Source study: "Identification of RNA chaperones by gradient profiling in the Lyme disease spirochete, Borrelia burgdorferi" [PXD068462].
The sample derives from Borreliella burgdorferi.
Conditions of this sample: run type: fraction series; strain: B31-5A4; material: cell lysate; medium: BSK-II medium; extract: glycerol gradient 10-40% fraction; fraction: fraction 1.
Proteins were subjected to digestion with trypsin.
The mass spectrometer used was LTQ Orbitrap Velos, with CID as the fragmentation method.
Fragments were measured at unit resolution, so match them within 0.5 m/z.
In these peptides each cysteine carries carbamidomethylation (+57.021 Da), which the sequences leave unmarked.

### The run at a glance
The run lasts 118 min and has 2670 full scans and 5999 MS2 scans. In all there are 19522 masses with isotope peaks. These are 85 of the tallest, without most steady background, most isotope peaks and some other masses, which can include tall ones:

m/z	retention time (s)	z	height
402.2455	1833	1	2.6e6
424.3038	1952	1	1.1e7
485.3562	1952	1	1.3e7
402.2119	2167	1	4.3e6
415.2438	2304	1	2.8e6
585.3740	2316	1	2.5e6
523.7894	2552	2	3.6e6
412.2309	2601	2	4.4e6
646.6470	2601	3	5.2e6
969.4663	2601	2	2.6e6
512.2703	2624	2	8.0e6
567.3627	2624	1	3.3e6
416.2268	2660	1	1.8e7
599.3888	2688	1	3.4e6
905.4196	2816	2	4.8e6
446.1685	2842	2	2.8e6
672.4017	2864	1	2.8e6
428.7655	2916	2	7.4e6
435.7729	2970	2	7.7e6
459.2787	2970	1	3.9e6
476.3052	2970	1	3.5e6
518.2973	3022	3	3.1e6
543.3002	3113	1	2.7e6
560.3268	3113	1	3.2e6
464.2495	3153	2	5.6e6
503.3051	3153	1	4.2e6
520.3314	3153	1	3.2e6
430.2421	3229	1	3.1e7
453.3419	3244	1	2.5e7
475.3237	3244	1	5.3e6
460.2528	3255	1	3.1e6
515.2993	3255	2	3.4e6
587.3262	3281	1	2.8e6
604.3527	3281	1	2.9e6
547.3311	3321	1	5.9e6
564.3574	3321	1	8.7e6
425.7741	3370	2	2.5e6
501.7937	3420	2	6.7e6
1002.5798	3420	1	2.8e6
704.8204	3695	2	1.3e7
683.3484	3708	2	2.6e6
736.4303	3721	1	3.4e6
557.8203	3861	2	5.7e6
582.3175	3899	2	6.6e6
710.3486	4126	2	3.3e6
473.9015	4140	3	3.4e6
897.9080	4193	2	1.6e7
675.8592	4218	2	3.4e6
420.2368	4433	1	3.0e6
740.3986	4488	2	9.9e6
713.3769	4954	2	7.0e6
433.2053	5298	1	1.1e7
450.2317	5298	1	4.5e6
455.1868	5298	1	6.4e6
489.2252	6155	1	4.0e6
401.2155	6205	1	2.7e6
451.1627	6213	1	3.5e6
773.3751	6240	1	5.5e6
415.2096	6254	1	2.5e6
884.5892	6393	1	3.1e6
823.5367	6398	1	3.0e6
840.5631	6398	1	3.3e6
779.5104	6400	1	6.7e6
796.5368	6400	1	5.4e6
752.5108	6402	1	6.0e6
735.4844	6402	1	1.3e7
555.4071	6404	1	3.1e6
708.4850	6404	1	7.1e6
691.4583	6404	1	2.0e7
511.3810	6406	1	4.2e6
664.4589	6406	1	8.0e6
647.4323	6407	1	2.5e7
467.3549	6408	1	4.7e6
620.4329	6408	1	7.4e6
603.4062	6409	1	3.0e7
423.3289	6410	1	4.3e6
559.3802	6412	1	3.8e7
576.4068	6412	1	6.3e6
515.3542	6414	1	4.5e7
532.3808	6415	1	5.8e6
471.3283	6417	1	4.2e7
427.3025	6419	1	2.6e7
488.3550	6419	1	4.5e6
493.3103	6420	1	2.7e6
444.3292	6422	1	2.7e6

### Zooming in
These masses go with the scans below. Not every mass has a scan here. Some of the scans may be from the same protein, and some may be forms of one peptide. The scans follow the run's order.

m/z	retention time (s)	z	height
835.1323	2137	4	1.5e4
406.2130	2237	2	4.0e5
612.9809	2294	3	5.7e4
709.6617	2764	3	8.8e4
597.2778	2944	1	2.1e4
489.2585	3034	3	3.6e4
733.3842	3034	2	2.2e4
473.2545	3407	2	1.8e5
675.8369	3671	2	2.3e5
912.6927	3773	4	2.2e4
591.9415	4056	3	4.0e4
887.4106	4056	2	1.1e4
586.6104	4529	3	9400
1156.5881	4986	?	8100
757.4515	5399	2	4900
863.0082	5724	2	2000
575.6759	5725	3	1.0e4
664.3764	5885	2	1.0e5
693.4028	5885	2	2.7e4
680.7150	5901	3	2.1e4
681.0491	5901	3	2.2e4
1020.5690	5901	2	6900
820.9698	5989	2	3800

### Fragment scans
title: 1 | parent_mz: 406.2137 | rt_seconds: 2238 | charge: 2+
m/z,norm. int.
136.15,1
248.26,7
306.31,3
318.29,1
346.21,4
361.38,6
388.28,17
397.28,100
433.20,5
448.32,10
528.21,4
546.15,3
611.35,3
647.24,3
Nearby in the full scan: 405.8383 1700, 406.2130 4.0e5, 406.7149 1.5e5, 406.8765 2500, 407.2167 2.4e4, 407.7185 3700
Fragment annotation:
248.26 y2 +TK
361.38 y3 +L
448.32 y4 +S
611.35 y5 +Y
306.31 y5(2+)
346.21 b3-H2O
433.20 b4-H2O
546.15 b5-H2O
647.24 b6-H2O
397.28 parent-H2O(2+)
136.15 imm(Y)
Peptide candidates:
- EAYSLTK: 99%
Protein: Outer surface protein D (OspD) (ospD, H7C7Q2)

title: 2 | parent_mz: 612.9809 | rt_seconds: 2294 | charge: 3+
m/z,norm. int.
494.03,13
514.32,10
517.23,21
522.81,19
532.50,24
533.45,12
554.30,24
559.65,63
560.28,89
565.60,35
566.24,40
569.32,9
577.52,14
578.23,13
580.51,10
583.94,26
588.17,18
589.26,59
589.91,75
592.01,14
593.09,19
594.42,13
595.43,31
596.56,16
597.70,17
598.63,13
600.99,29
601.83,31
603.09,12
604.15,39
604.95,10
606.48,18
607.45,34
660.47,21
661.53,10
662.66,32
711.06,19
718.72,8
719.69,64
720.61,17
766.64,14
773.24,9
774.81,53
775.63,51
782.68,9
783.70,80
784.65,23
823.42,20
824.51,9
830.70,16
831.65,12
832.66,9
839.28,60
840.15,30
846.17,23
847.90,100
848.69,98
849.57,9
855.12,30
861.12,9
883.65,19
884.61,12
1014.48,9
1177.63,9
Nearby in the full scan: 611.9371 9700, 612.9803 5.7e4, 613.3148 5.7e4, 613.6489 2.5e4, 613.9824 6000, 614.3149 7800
Fragment annotation:
660.47 y5
823.42 y6 +Y
662.66 y10(2+)
719.69 y11(2+) +N
783.70 y12(2+) +Q
847.90 y13(2+) +E
883.65 y14(2+) +A
514.32 b5
773.24 b7 +MQ
1014.48 b9 +KL
1177.63 b10 +Y
589.26 b10(2+)
846.17 b14(2+)
661.53 y5 isotope
824.51 y6 isotope
Peptide candidates:
- AAEQNMQKLYKEQQK: 99%
Protein: Outer surface protein D (OspD) (ospD, H7C7Q2)

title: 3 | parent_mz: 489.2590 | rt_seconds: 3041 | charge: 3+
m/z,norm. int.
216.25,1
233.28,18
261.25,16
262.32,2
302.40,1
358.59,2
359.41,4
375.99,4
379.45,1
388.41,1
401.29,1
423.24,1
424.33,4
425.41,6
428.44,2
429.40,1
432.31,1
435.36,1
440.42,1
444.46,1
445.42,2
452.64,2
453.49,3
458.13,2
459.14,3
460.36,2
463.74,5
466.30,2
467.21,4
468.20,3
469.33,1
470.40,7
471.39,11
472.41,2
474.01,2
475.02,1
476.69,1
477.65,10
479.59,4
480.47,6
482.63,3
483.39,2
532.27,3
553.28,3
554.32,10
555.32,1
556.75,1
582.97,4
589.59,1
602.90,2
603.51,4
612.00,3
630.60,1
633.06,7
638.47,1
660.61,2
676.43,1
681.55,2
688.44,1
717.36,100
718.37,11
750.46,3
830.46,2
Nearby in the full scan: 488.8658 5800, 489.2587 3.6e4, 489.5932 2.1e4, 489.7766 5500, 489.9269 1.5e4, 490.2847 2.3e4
Fragment annotation:
750.46 y7
375.99 y7(2+)
633.06 y12(2+)
261.25 a3
Peptide candidates:
- NSSDKAIFASNLAK: 90%
Protein: Outer surface protein D (OspD) (ospD, H7C7Q2)

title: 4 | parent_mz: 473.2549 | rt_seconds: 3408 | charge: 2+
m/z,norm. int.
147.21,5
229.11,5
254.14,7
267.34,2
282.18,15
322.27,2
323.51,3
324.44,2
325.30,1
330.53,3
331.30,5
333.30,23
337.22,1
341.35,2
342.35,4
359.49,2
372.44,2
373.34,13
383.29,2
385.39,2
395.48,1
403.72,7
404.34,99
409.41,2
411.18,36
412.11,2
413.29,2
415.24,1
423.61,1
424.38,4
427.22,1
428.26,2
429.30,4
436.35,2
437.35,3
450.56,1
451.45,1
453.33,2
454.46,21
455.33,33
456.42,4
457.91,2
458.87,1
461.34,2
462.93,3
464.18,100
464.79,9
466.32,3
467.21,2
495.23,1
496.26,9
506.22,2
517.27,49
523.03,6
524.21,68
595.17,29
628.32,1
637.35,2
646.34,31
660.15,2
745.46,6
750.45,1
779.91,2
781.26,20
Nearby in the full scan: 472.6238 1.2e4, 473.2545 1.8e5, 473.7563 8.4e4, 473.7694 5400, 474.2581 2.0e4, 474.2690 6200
Fragment annotation:
147.21 y1 +K
333.30 y2 +W
404.34 y3 +A
517.27 y4 +I
646.34 y5 +E
745.46 y6 +V
373.34 y6(2+)
429.30 b4
282.18 b3-H2O
411.18 b4-H2O
464.18 parent-H2O(2+)
412.11 b4-H2O isotope
Peptide candidates:
- EAVEIAWK: 99%
Protein: Outer surface protein D (OspD) (ospD, H7C7Q2)

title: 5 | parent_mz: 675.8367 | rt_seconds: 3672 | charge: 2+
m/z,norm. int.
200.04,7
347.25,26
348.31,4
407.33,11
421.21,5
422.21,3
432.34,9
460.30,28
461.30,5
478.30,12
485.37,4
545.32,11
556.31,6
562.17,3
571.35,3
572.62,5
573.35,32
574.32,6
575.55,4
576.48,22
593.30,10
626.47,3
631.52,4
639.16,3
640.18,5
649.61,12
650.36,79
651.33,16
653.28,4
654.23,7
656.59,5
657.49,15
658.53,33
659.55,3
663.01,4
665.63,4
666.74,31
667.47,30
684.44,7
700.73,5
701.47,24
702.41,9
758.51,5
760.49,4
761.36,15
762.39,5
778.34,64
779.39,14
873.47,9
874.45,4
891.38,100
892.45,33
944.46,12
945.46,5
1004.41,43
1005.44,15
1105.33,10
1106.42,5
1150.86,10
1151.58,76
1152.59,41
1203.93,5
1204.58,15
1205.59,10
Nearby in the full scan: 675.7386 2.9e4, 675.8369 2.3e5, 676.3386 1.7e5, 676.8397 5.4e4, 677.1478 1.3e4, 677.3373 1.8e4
Fragment annotation: no ion series assigned
Peptide candidates: no confident match

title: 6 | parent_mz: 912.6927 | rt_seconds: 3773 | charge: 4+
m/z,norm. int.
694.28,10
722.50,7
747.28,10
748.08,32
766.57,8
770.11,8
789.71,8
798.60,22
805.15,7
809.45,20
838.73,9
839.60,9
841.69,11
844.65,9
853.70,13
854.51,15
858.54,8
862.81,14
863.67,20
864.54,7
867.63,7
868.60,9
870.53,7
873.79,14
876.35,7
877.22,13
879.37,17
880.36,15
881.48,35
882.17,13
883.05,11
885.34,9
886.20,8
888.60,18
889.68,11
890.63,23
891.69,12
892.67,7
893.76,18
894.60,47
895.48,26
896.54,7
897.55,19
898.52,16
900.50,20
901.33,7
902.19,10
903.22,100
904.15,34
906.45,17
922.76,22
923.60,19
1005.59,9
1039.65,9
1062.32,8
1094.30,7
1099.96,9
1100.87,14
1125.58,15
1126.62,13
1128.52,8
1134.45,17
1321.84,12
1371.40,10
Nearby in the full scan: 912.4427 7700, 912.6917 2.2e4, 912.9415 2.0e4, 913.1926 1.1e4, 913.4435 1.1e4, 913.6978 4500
Fragment annotation:
694.28 y6
809.45 y7 +D
906.45 y8 +P
1005.59 y9 +V
853.70 y16(2+)
902.19 y17(2+) +P
867.63 y24(3+)
873.79 b16(2+)
1321.84 b25(2+)
881.48 b25(3+)
1371.40 b26(2+) +V
Peptide candidates:
- TLNPEHLGQGGVQREEVPAADLSDQVPDTESETK selected as M+1: 70%
- TLNPEHLGQGGVQREEVPAADLSDQ[Deamidated]VPDTESETK: 5%
- none of these: 25%
Protein: Complement C3 (C3, Q2UVX4, Bos taurus), a common contaminant, if the peptide is right

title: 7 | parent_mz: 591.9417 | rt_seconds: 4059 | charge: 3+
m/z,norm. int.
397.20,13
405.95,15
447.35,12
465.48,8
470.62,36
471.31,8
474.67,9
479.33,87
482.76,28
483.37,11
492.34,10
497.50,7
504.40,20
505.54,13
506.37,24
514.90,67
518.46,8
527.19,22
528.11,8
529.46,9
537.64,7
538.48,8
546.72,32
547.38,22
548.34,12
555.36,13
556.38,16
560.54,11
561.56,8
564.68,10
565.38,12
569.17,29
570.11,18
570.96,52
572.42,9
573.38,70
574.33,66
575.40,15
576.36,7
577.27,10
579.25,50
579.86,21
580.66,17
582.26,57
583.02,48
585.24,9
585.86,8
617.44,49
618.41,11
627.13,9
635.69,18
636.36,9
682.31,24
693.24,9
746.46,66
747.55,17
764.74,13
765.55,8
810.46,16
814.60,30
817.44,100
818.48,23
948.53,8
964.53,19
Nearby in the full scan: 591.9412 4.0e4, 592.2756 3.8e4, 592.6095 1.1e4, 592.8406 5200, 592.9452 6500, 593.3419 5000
Fragment annotation:
504.40 y4
617.44 y5 +I
746.46 y6 +E
817.44 y7 +A
964.53 y8 +M[Oxidation]
482.76 y8(2+)
546.72 y9(2+) +Q
582.26 y10(2+) +A
682.31 b6
810.46 b7 +Q
405.95 b7(2+)
479.33 b8(2+) +M[Oxidation]
514.90 b9(2+) +A
579.25 b10(2+) +E
814.60 b14(2+)
618.41 y5 isotope
747.55 y6 isotope
818.48 y7 isotope
Peptide candidates:
- NMHDLAQM[Oxidation]AEIDLEK: 99%
Protein: Outer surface protein D (OspD) (ospD, H7C7Q2)

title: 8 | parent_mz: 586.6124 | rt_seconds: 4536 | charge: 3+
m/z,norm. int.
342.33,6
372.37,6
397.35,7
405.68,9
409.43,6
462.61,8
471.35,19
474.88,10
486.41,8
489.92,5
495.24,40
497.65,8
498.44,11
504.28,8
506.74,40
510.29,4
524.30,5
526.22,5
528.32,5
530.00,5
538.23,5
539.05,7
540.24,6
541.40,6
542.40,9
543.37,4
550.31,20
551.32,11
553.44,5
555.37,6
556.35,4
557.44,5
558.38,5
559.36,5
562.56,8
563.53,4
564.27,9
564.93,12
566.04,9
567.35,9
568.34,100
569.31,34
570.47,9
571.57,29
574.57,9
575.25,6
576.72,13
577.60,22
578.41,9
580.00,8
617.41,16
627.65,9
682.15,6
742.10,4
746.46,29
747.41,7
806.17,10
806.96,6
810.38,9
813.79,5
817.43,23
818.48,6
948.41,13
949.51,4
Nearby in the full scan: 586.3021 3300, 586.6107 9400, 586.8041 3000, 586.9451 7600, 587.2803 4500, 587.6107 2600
Compared with scan 7, the neutral mass is about 15.99 Da lighter. The peaks in common include scan 7's b7, b7(2+), y4, y5, y6 and y7. Moved by the same mass, divided by the ion's charge: scan 7's b8(2+) to 471.35, b9(2+) to 506.74, b10(2+) to 571.57, y8 to 948.41, y8(2+) to 474.88.
Fragment annotation:
504.28 y4
617.41 y5 +I
746.46 y6 +E
817.43 y7 +A
409.43 y7(2+)
948.41 y8 +M
474.88 y8(2+)
574.57 y10(2+) +AQ
810.38 b7
405.68 b7(2+)
471.35 b8(2+) +M
506.74 b9(2+) +A
571.57 b10(2+) +E
747.41 y6 isotope
818.48 y7 isotope
949.51 y8 isotope
Peptide candidates:
- NMHDLAQMAEIDLEK: 99%
Protein: Outer surface protein D (OspD) (ospD, H7C7Q2)

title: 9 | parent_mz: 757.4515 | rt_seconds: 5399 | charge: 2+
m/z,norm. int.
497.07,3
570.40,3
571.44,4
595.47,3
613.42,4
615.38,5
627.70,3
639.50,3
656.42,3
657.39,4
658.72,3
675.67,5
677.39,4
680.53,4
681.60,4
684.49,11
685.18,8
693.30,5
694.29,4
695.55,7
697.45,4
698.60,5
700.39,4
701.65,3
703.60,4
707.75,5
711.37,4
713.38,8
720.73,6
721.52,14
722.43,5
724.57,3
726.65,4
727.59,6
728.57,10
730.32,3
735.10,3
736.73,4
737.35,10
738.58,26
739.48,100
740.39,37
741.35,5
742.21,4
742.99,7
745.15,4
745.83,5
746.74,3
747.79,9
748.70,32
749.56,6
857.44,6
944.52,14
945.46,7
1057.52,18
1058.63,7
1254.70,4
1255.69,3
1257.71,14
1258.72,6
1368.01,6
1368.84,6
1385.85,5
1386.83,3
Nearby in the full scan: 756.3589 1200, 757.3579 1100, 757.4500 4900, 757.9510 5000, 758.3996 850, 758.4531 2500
Fragment annotation:
615.38 y5
728.57 y6 +L
857.44 y7 +E
944.52 y8 +S
1057.52 y9 +L
1257.71 y11 +SI
1385.85 y12 +Q
570.40 b5
657.39 b6 +S
1254.70 b11
711.37 y6-NH3
639.50 b6-H2O
684.49 b12(2+) or y12-H2O(2+)
748.70 parent-H2O(2+)
945.46 y8 isotope
1058.63 y9 isotope
1255.69 b11 isotope
1258.72 y11 isotope
1386.83 y12 isotope
Peptide candidates:
- KQSILSELNQLLK: 99%
Protein: Outer surface protein D (OspD) (ospD, H7C7Q2)

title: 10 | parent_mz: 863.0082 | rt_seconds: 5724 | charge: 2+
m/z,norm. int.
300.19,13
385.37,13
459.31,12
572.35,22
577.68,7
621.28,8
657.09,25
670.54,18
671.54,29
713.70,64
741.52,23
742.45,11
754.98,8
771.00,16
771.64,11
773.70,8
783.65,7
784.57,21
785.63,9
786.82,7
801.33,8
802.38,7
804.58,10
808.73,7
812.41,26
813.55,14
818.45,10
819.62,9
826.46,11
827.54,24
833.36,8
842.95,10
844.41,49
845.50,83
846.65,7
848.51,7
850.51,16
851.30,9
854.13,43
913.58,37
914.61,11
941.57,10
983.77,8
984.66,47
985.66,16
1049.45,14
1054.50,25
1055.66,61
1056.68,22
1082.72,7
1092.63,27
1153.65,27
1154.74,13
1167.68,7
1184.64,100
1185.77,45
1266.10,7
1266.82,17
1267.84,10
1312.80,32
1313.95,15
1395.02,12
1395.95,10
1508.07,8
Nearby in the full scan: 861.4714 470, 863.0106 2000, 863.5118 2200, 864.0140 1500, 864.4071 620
Fragment annotation:
459.31 y4
572.35 y5 +L
671.54 y6 +V
784.57 y7 +L
913.58 y8 +E
984.66 y9 +A
1055.66 y10 +A
1184.64 y11 +E
1312.80 y12 +K
657.09 y12(2+)
713.70 y13(2+) +I
771.00 y14(2+) +D
300.19 b3 +LAD
670.54 b6 +IKE
741.52 b7 +A
812.41 b8 +A
941.57 b9 +E
1054.50 b10 +L
1153.65 b11 +V
577.68 b11(2+)
1266.82 b12 +L
1395.02 b13 +Q
1508.07 b14 +I
1167.68 y11-NH3
385.37 a4
854.13 parent-H2O(2+)
742.45 b7 isotope
785.63 y7 isotope
813.55 b8 isotope
914.61 y8 isotope
985.66 y9 isotope
1056.68 y10 isotope
1154.74 b11 isotope
1185.77 y11 isotope
1267.84 b12 isotope
1313.95 y12 isotope
1395.95 b13 isotope
Peptide candidates:
- LADIKEAAELVLQIAK: 99%
Protein: Outer surface protein D (OspD) (ospD, H7C7Q2)

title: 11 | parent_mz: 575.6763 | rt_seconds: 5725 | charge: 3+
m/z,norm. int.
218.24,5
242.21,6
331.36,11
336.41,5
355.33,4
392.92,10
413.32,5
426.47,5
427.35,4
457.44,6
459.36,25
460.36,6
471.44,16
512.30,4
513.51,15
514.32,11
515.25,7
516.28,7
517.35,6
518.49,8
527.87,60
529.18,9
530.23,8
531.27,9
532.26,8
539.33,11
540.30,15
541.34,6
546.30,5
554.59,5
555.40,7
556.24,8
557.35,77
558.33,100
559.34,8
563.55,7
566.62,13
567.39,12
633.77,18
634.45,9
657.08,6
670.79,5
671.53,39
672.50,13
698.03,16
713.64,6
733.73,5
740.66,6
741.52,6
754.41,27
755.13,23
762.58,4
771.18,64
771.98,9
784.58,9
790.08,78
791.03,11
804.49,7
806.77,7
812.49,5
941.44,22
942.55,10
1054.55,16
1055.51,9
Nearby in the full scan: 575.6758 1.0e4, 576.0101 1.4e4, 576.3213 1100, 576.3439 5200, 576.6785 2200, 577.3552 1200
Same neutral mass as scan 10, in a different charge state and at about the same time. The peaks in common include scan 10's b8, b9, b10, y4, y6, y7, y12(2+) and y14(2+).
Fragment annotation:
218.24 y2 +AK
331.36 y3 +I
459.36 y4 +Q
671.53 y6 +VL
784.58 y7 +L
392.92 y7(2+)
457.44 y8(2+) +E
657.08 y12(2+)
771.18 y14(2+) +DI
806.77 y15(2+) +A
413.32 b4
812.49 b8
941.44 b9 +E
471.44 b9(2+)
1054.55 b10 +L
527.87 b10(2+)
633.77 b12(2+) +VL
698.03 b13(2+) +Q
754.41 b14(2+) +I
790.08 b15(2+) +A
555.40 y5-NH3
460.36 y4 isotope
672.50 y6 isotope
942.55 b9 isotope
1055.51 b10 isotope
Peptide candidates:
- LADIKEAAELVLQIAK: 98%
Protein: Outer surface protein D (OspD) (ospD, H7C7Q2)

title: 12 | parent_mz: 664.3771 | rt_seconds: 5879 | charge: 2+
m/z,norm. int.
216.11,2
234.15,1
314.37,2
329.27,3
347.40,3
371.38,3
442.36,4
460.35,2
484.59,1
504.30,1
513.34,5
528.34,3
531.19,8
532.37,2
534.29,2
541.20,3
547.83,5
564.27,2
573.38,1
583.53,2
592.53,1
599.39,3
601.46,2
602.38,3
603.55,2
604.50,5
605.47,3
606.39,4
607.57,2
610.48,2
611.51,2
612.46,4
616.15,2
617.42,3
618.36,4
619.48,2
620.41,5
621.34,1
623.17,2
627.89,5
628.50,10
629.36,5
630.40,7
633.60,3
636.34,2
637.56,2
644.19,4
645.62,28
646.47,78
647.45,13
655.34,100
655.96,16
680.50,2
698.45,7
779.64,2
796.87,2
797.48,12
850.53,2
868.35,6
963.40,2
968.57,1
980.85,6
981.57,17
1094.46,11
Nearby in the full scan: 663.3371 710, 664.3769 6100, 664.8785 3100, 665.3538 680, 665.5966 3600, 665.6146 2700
Fragment annotation:
347.40 y3 +LNT
460.35 y4 +L
531.19 y5 +A
630.40 y6 +V
599.39 b5
698.45 b6 +V
797.48 b7 +V
868.35 b8 +A
981.57 b9 +L
1094.46 b10 +L
216.11 y2-H2O
329.27 y3-H2O
513.34 y5-H2O
612.46 y6-H2O
655.34 parent-H2O(2+)
532.37 y5 isotope
Peptide candidates:
- EIVQEVVALLNT: 99%
Protein: Outer surface protein D (OspD) (ospD, H7C7Q2)

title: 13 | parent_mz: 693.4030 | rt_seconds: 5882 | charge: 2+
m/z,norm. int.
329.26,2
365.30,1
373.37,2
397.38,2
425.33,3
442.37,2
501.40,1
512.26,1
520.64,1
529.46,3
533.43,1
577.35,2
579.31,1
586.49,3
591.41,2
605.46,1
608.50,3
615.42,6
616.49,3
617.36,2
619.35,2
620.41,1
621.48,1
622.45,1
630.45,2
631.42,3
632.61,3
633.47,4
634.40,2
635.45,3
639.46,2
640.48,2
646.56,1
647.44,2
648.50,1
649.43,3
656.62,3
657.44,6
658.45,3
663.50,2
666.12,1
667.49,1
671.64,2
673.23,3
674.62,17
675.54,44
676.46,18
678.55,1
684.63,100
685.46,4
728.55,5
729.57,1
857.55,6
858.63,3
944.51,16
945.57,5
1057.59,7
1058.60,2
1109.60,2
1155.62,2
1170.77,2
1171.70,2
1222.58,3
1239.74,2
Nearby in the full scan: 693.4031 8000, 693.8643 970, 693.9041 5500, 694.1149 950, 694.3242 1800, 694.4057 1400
Relative to scan 9, this peptide measures about 128.10 Da lighter. The peaks in common include scan 9's y5, y6, y8 and y9.
Fragment annotation:
615.42 y5
728.55 y6 +L
944.51 y8 +SE
1057.59 y9 +L
329.26 b3 +QSI
425.33 b4-NH3
1109.60 b10-NH3
1222.58 b11-NH3
630.45 a6
684.63 parent-H2O(2+)
616.49 y5 isotope
729.57 y6 isotope
945.57 y8 isotope
1058.60 y9 isotope
Peptide candidates:
- QSILSELNQLLK: 99%
Protein: Outer surface protein D (OspD) (ospD, H7C7Q2)

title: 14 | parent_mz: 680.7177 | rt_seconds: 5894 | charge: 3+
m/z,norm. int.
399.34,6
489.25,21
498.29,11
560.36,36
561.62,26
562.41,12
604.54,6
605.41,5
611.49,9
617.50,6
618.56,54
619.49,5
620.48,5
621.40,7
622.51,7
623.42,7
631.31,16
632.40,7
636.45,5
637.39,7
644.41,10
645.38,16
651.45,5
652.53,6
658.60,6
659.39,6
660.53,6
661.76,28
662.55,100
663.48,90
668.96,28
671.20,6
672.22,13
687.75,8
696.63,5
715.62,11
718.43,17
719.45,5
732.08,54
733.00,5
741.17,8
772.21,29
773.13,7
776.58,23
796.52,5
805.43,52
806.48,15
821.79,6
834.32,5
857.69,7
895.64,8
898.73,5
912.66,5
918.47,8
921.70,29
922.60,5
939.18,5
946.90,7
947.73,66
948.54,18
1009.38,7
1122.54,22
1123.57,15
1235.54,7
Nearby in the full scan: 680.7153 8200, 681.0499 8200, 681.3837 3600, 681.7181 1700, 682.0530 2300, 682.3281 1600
Fragment annotation:
489.25 y4
560.36 y5 +A
631.31 y6 +A
718.43 y7 +S
805.43 y8 +S
918.47 y9 +I
658.60 y13(2+)
715.62 y14(2+) +N
772.21 y15(2+) +I
921.70 y18(2+) +EAV
399.34 b4
498.29 b5 +V
611.49 b6 +I
796.52 b8 +NA
895.64 b9 +V
1122.54 b11 +NL
618.56 b12(2+) +I
661.76 b13(2+) +S
741.17 b15(2+) +SA
776.58 b16(2+) +A
947.73 b19(2+) +DQV
732.08 b15-H2O(2+)
632.40 y6 isotope
719.45 y7 isotope
806.48 y8 isotope
1123.57 b11 isotope
Peptide candidates:
- VVEAVINAVNLISSAADQVK: 99%
Protein: Outer surface protein D (OspD) (ospD, H7C7Q2)

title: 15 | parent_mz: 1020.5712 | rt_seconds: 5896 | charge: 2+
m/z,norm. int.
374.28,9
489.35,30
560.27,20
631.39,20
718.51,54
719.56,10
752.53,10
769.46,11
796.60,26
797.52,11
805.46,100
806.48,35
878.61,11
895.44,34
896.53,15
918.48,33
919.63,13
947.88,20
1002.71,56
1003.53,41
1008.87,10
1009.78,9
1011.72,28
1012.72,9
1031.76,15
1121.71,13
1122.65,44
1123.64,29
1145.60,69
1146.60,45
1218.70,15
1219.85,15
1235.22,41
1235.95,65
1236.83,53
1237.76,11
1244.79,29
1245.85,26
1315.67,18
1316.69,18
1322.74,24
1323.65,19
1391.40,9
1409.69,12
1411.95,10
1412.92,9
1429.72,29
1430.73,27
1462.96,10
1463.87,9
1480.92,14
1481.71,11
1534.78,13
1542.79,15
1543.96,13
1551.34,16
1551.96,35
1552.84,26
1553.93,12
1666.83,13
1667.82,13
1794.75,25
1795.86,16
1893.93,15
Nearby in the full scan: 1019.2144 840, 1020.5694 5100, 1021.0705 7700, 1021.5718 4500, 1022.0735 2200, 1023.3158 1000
The same neutral mass as scan 14, in a different charge state and at about the same time. Shared peaks include scan 14's b9, b11, y4, y5, y6, y7, y8 and y9.
Fragment annotation:
374.28 y3 +QVK
489.35 y4 +D
560.27 y5 +A
631.39 y6 +A
718.51 y7 +S
805.46 y8 +S
918.48 y9 +I
1031.76 y10 +L
1145.60 y11 +N
1244.79 y12 +V
1315.67 y13 +A
1429.72 y14 +N
1542.79 y15 +I
796.60 b8
895.44 b9 +V
1122.65 b11 +NL
1235.95 b12 +I
1322.74 b13 +S
1409.69 b14 +S
1480.92 b15 +A
1551.96 b16 +A
1666.83 b17 +D
1794.75 b18 +Q
1893.93 b19 +V
878.61 b9-NH3
1218.70 b12-NH3
1462.96 b15-H2O
1534.78 b16-NH3
1011.72 parent-H2O(2+)
719.56 y7 isotope
797.52 b8 isotope
806.48 y8 isotope
896.53 b9 isotope
919.63 y9 isotope
1123.64 b11 isotope
1146.60 y11 isotope
1236.83 b12 isotope
1245.85 y12 isotope
1316.69 y13 isotope
1323.65 b13 isotope
1430.73 y14 isotope
1543.96 y15 isotope
1552.84 b16 isotope
1667.82 b17 isotope
1795.86 b18 isotope
Peptide candidates:
- VVEAVINAVNLISSAADQVK: 99%
Protein: Outer surface protein D (OspD) (ospD, H7C7Q2)

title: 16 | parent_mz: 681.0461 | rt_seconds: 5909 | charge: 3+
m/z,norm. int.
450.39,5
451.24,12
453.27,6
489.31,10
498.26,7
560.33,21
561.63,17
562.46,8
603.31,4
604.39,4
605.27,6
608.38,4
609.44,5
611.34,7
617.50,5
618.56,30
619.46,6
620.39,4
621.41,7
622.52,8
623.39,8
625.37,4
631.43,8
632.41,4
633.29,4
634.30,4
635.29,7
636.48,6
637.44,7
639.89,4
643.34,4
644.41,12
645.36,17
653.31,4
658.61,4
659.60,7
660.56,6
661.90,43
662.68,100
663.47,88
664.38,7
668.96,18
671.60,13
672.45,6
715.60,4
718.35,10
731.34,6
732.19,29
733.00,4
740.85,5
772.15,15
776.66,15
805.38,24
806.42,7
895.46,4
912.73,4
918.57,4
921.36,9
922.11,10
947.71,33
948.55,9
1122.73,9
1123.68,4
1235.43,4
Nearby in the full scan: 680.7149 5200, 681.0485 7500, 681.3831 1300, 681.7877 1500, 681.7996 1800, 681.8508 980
Fragment annotation:
489.31 y4
560.33 y5 +A
631.43 y6 +A
718.35 y7 +S
805.38 y8 +S
918.57 y9 +I
658.61 y13(2+)
715.60 y14(2+) +N
772.15 y15(2+) +I
921.36 y18(2+) +EAV
498.26 b5
611.34 b6 +I
895.46 b9 +NAV
1122.73 b11 +NL
618.56 b12(2+) +I
661.90 b13(2+) +S
776.66 b16(2+) +SAA
947.71 b19(2+) +DQV
732.19 b15-H2O(2+)
632.41 y6 isotope
806.42 y8 isotope
1123.68 b11 isotope
Peptide candidates:
- VVEAVINAVNLISSAADQVK selected as M+1: 85%
- none of these: 15%
Protein: Outer surface protein D (OspD) (ospD, H7C7Q2)

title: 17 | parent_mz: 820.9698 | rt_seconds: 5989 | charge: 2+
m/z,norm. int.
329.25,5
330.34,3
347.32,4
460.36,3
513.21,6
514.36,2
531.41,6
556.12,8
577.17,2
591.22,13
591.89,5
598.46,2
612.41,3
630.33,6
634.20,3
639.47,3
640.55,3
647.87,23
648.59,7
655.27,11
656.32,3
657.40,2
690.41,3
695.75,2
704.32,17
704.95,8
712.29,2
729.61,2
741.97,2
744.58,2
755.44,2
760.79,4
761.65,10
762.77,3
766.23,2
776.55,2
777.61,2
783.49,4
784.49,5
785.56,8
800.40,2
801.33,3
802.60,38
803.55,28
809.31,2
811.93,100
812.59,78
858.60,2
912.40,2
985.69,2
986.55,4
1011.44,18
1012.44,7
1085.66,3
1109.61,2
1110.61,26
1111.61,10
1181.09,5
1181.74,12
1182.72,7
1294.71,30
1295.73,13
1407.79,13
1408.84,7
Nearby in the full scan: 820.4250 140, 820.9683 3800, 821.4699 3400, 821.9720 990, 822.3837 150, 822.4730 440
Relative to scan 12, this peptide measures about 313.19 Da heavier. Shared peaks include that scan's y3, y4, y5 and y6. Shifted by that mass: scan 12's b5 to 912.40 (b8 here), b6 to 1011.44 (b9 here), b7 to 1110.61 (b10 here), b9 to 1294.71 (b12 here), b10 to 1407.79 (b13 here).
Fragment annotation:
347.32 y3 +LNT
460.36 y4 +L
531.41 y5 +A
630.33 y6 +V
729.61 y7 +V
858.60 y8 +E
986.55 y9 +Q
1085.66 y10 +V
655.27 b6
783.49 b7 +Q
912.40 b8 +E
1011.44 b9 +V
1110.61 b10 +V
1294.71 b12 +AL
647.87 b12(2+)
1407.79 b13 +L
704.32 b13(2+)
761.65 b14(2+) +N
329.25 y3-H2O
513.21 y5-H2O
612.41 y6-H2O
1181.74 b11 or y11-NH3
811.93 parent-H2O(2+)
656.32 b6 isotope
1012.44 b9 isotope
1111.61 b10 isotope
1295.73 b12 isotope
1408.84 b13 isotope
Peptide candidates:
- NAKEIVQEVVALLNT: 90%
Protein: Outer surface protein D (OspD) (ospD, H7C7Q2)

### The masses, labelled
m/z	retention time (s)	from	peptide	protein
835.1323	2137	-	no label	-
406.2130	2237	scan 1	EAYSLTK	ospD
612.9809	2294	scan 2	AAEQNMQKLYKEQQK	ospD
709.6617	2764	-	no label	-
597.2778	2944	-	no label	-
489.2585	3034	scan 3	NSSDKAIFASNLAK	ospD
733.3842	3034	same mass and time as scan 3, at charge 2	NSSDKAIFASNLAK	ospD
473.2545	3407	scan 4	EAVEIAWK	ospD
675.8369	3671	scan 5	no label	-
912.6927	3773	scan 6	TLNPEHLGQGGVQREEVPAADLSDQVPDTESETK selected as M+1 (uncertain)	C3 of Bos taurus, a contaminant, if the peptide is right
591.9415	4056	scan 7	NMHDLAQM[Oxidation]AEIDLEK	ospD
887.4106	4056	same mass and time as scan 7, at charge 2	NMHDLAQM[Oxidation]AEIDLEK	ospD
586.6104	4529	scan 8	NMHDLAQMAEIDLEK	ospD
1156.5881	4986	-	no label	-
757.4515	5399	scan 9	KQSILSELNQLLK	ospD
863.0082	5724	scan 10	LADIKEAAELVLQIAK	ospD
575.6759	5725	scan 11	LADIKEAAELVLQIAK	ospD
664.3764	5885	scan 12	EIVQEVVALLNT	ospD
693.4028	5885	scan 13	QSILSELNQLLK	ospD
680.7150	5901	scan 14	VVEAVINAVNLISSAADQVK	ospD
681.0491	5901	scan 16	VVEAVINAVNLISSAADQVK selected as M+1	ospD
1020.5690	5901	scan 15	VVEAVINAVNLISSAADQVK	ospD
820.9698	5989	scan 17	NAKEIVQEVVALLNT	ospD

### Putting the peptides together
- Scans 1, 2, 3, 4, 7, 8, 9, 10, 11, 12, 13, 14, 15, 16 and 17: 11 peptides of Outer surface protein D (OspD) (ospD, H7C7Q2). These scans cover residues 53-65, 90-109, 114-128, 131-166, 187-194 and 227-257 of its 257 residues.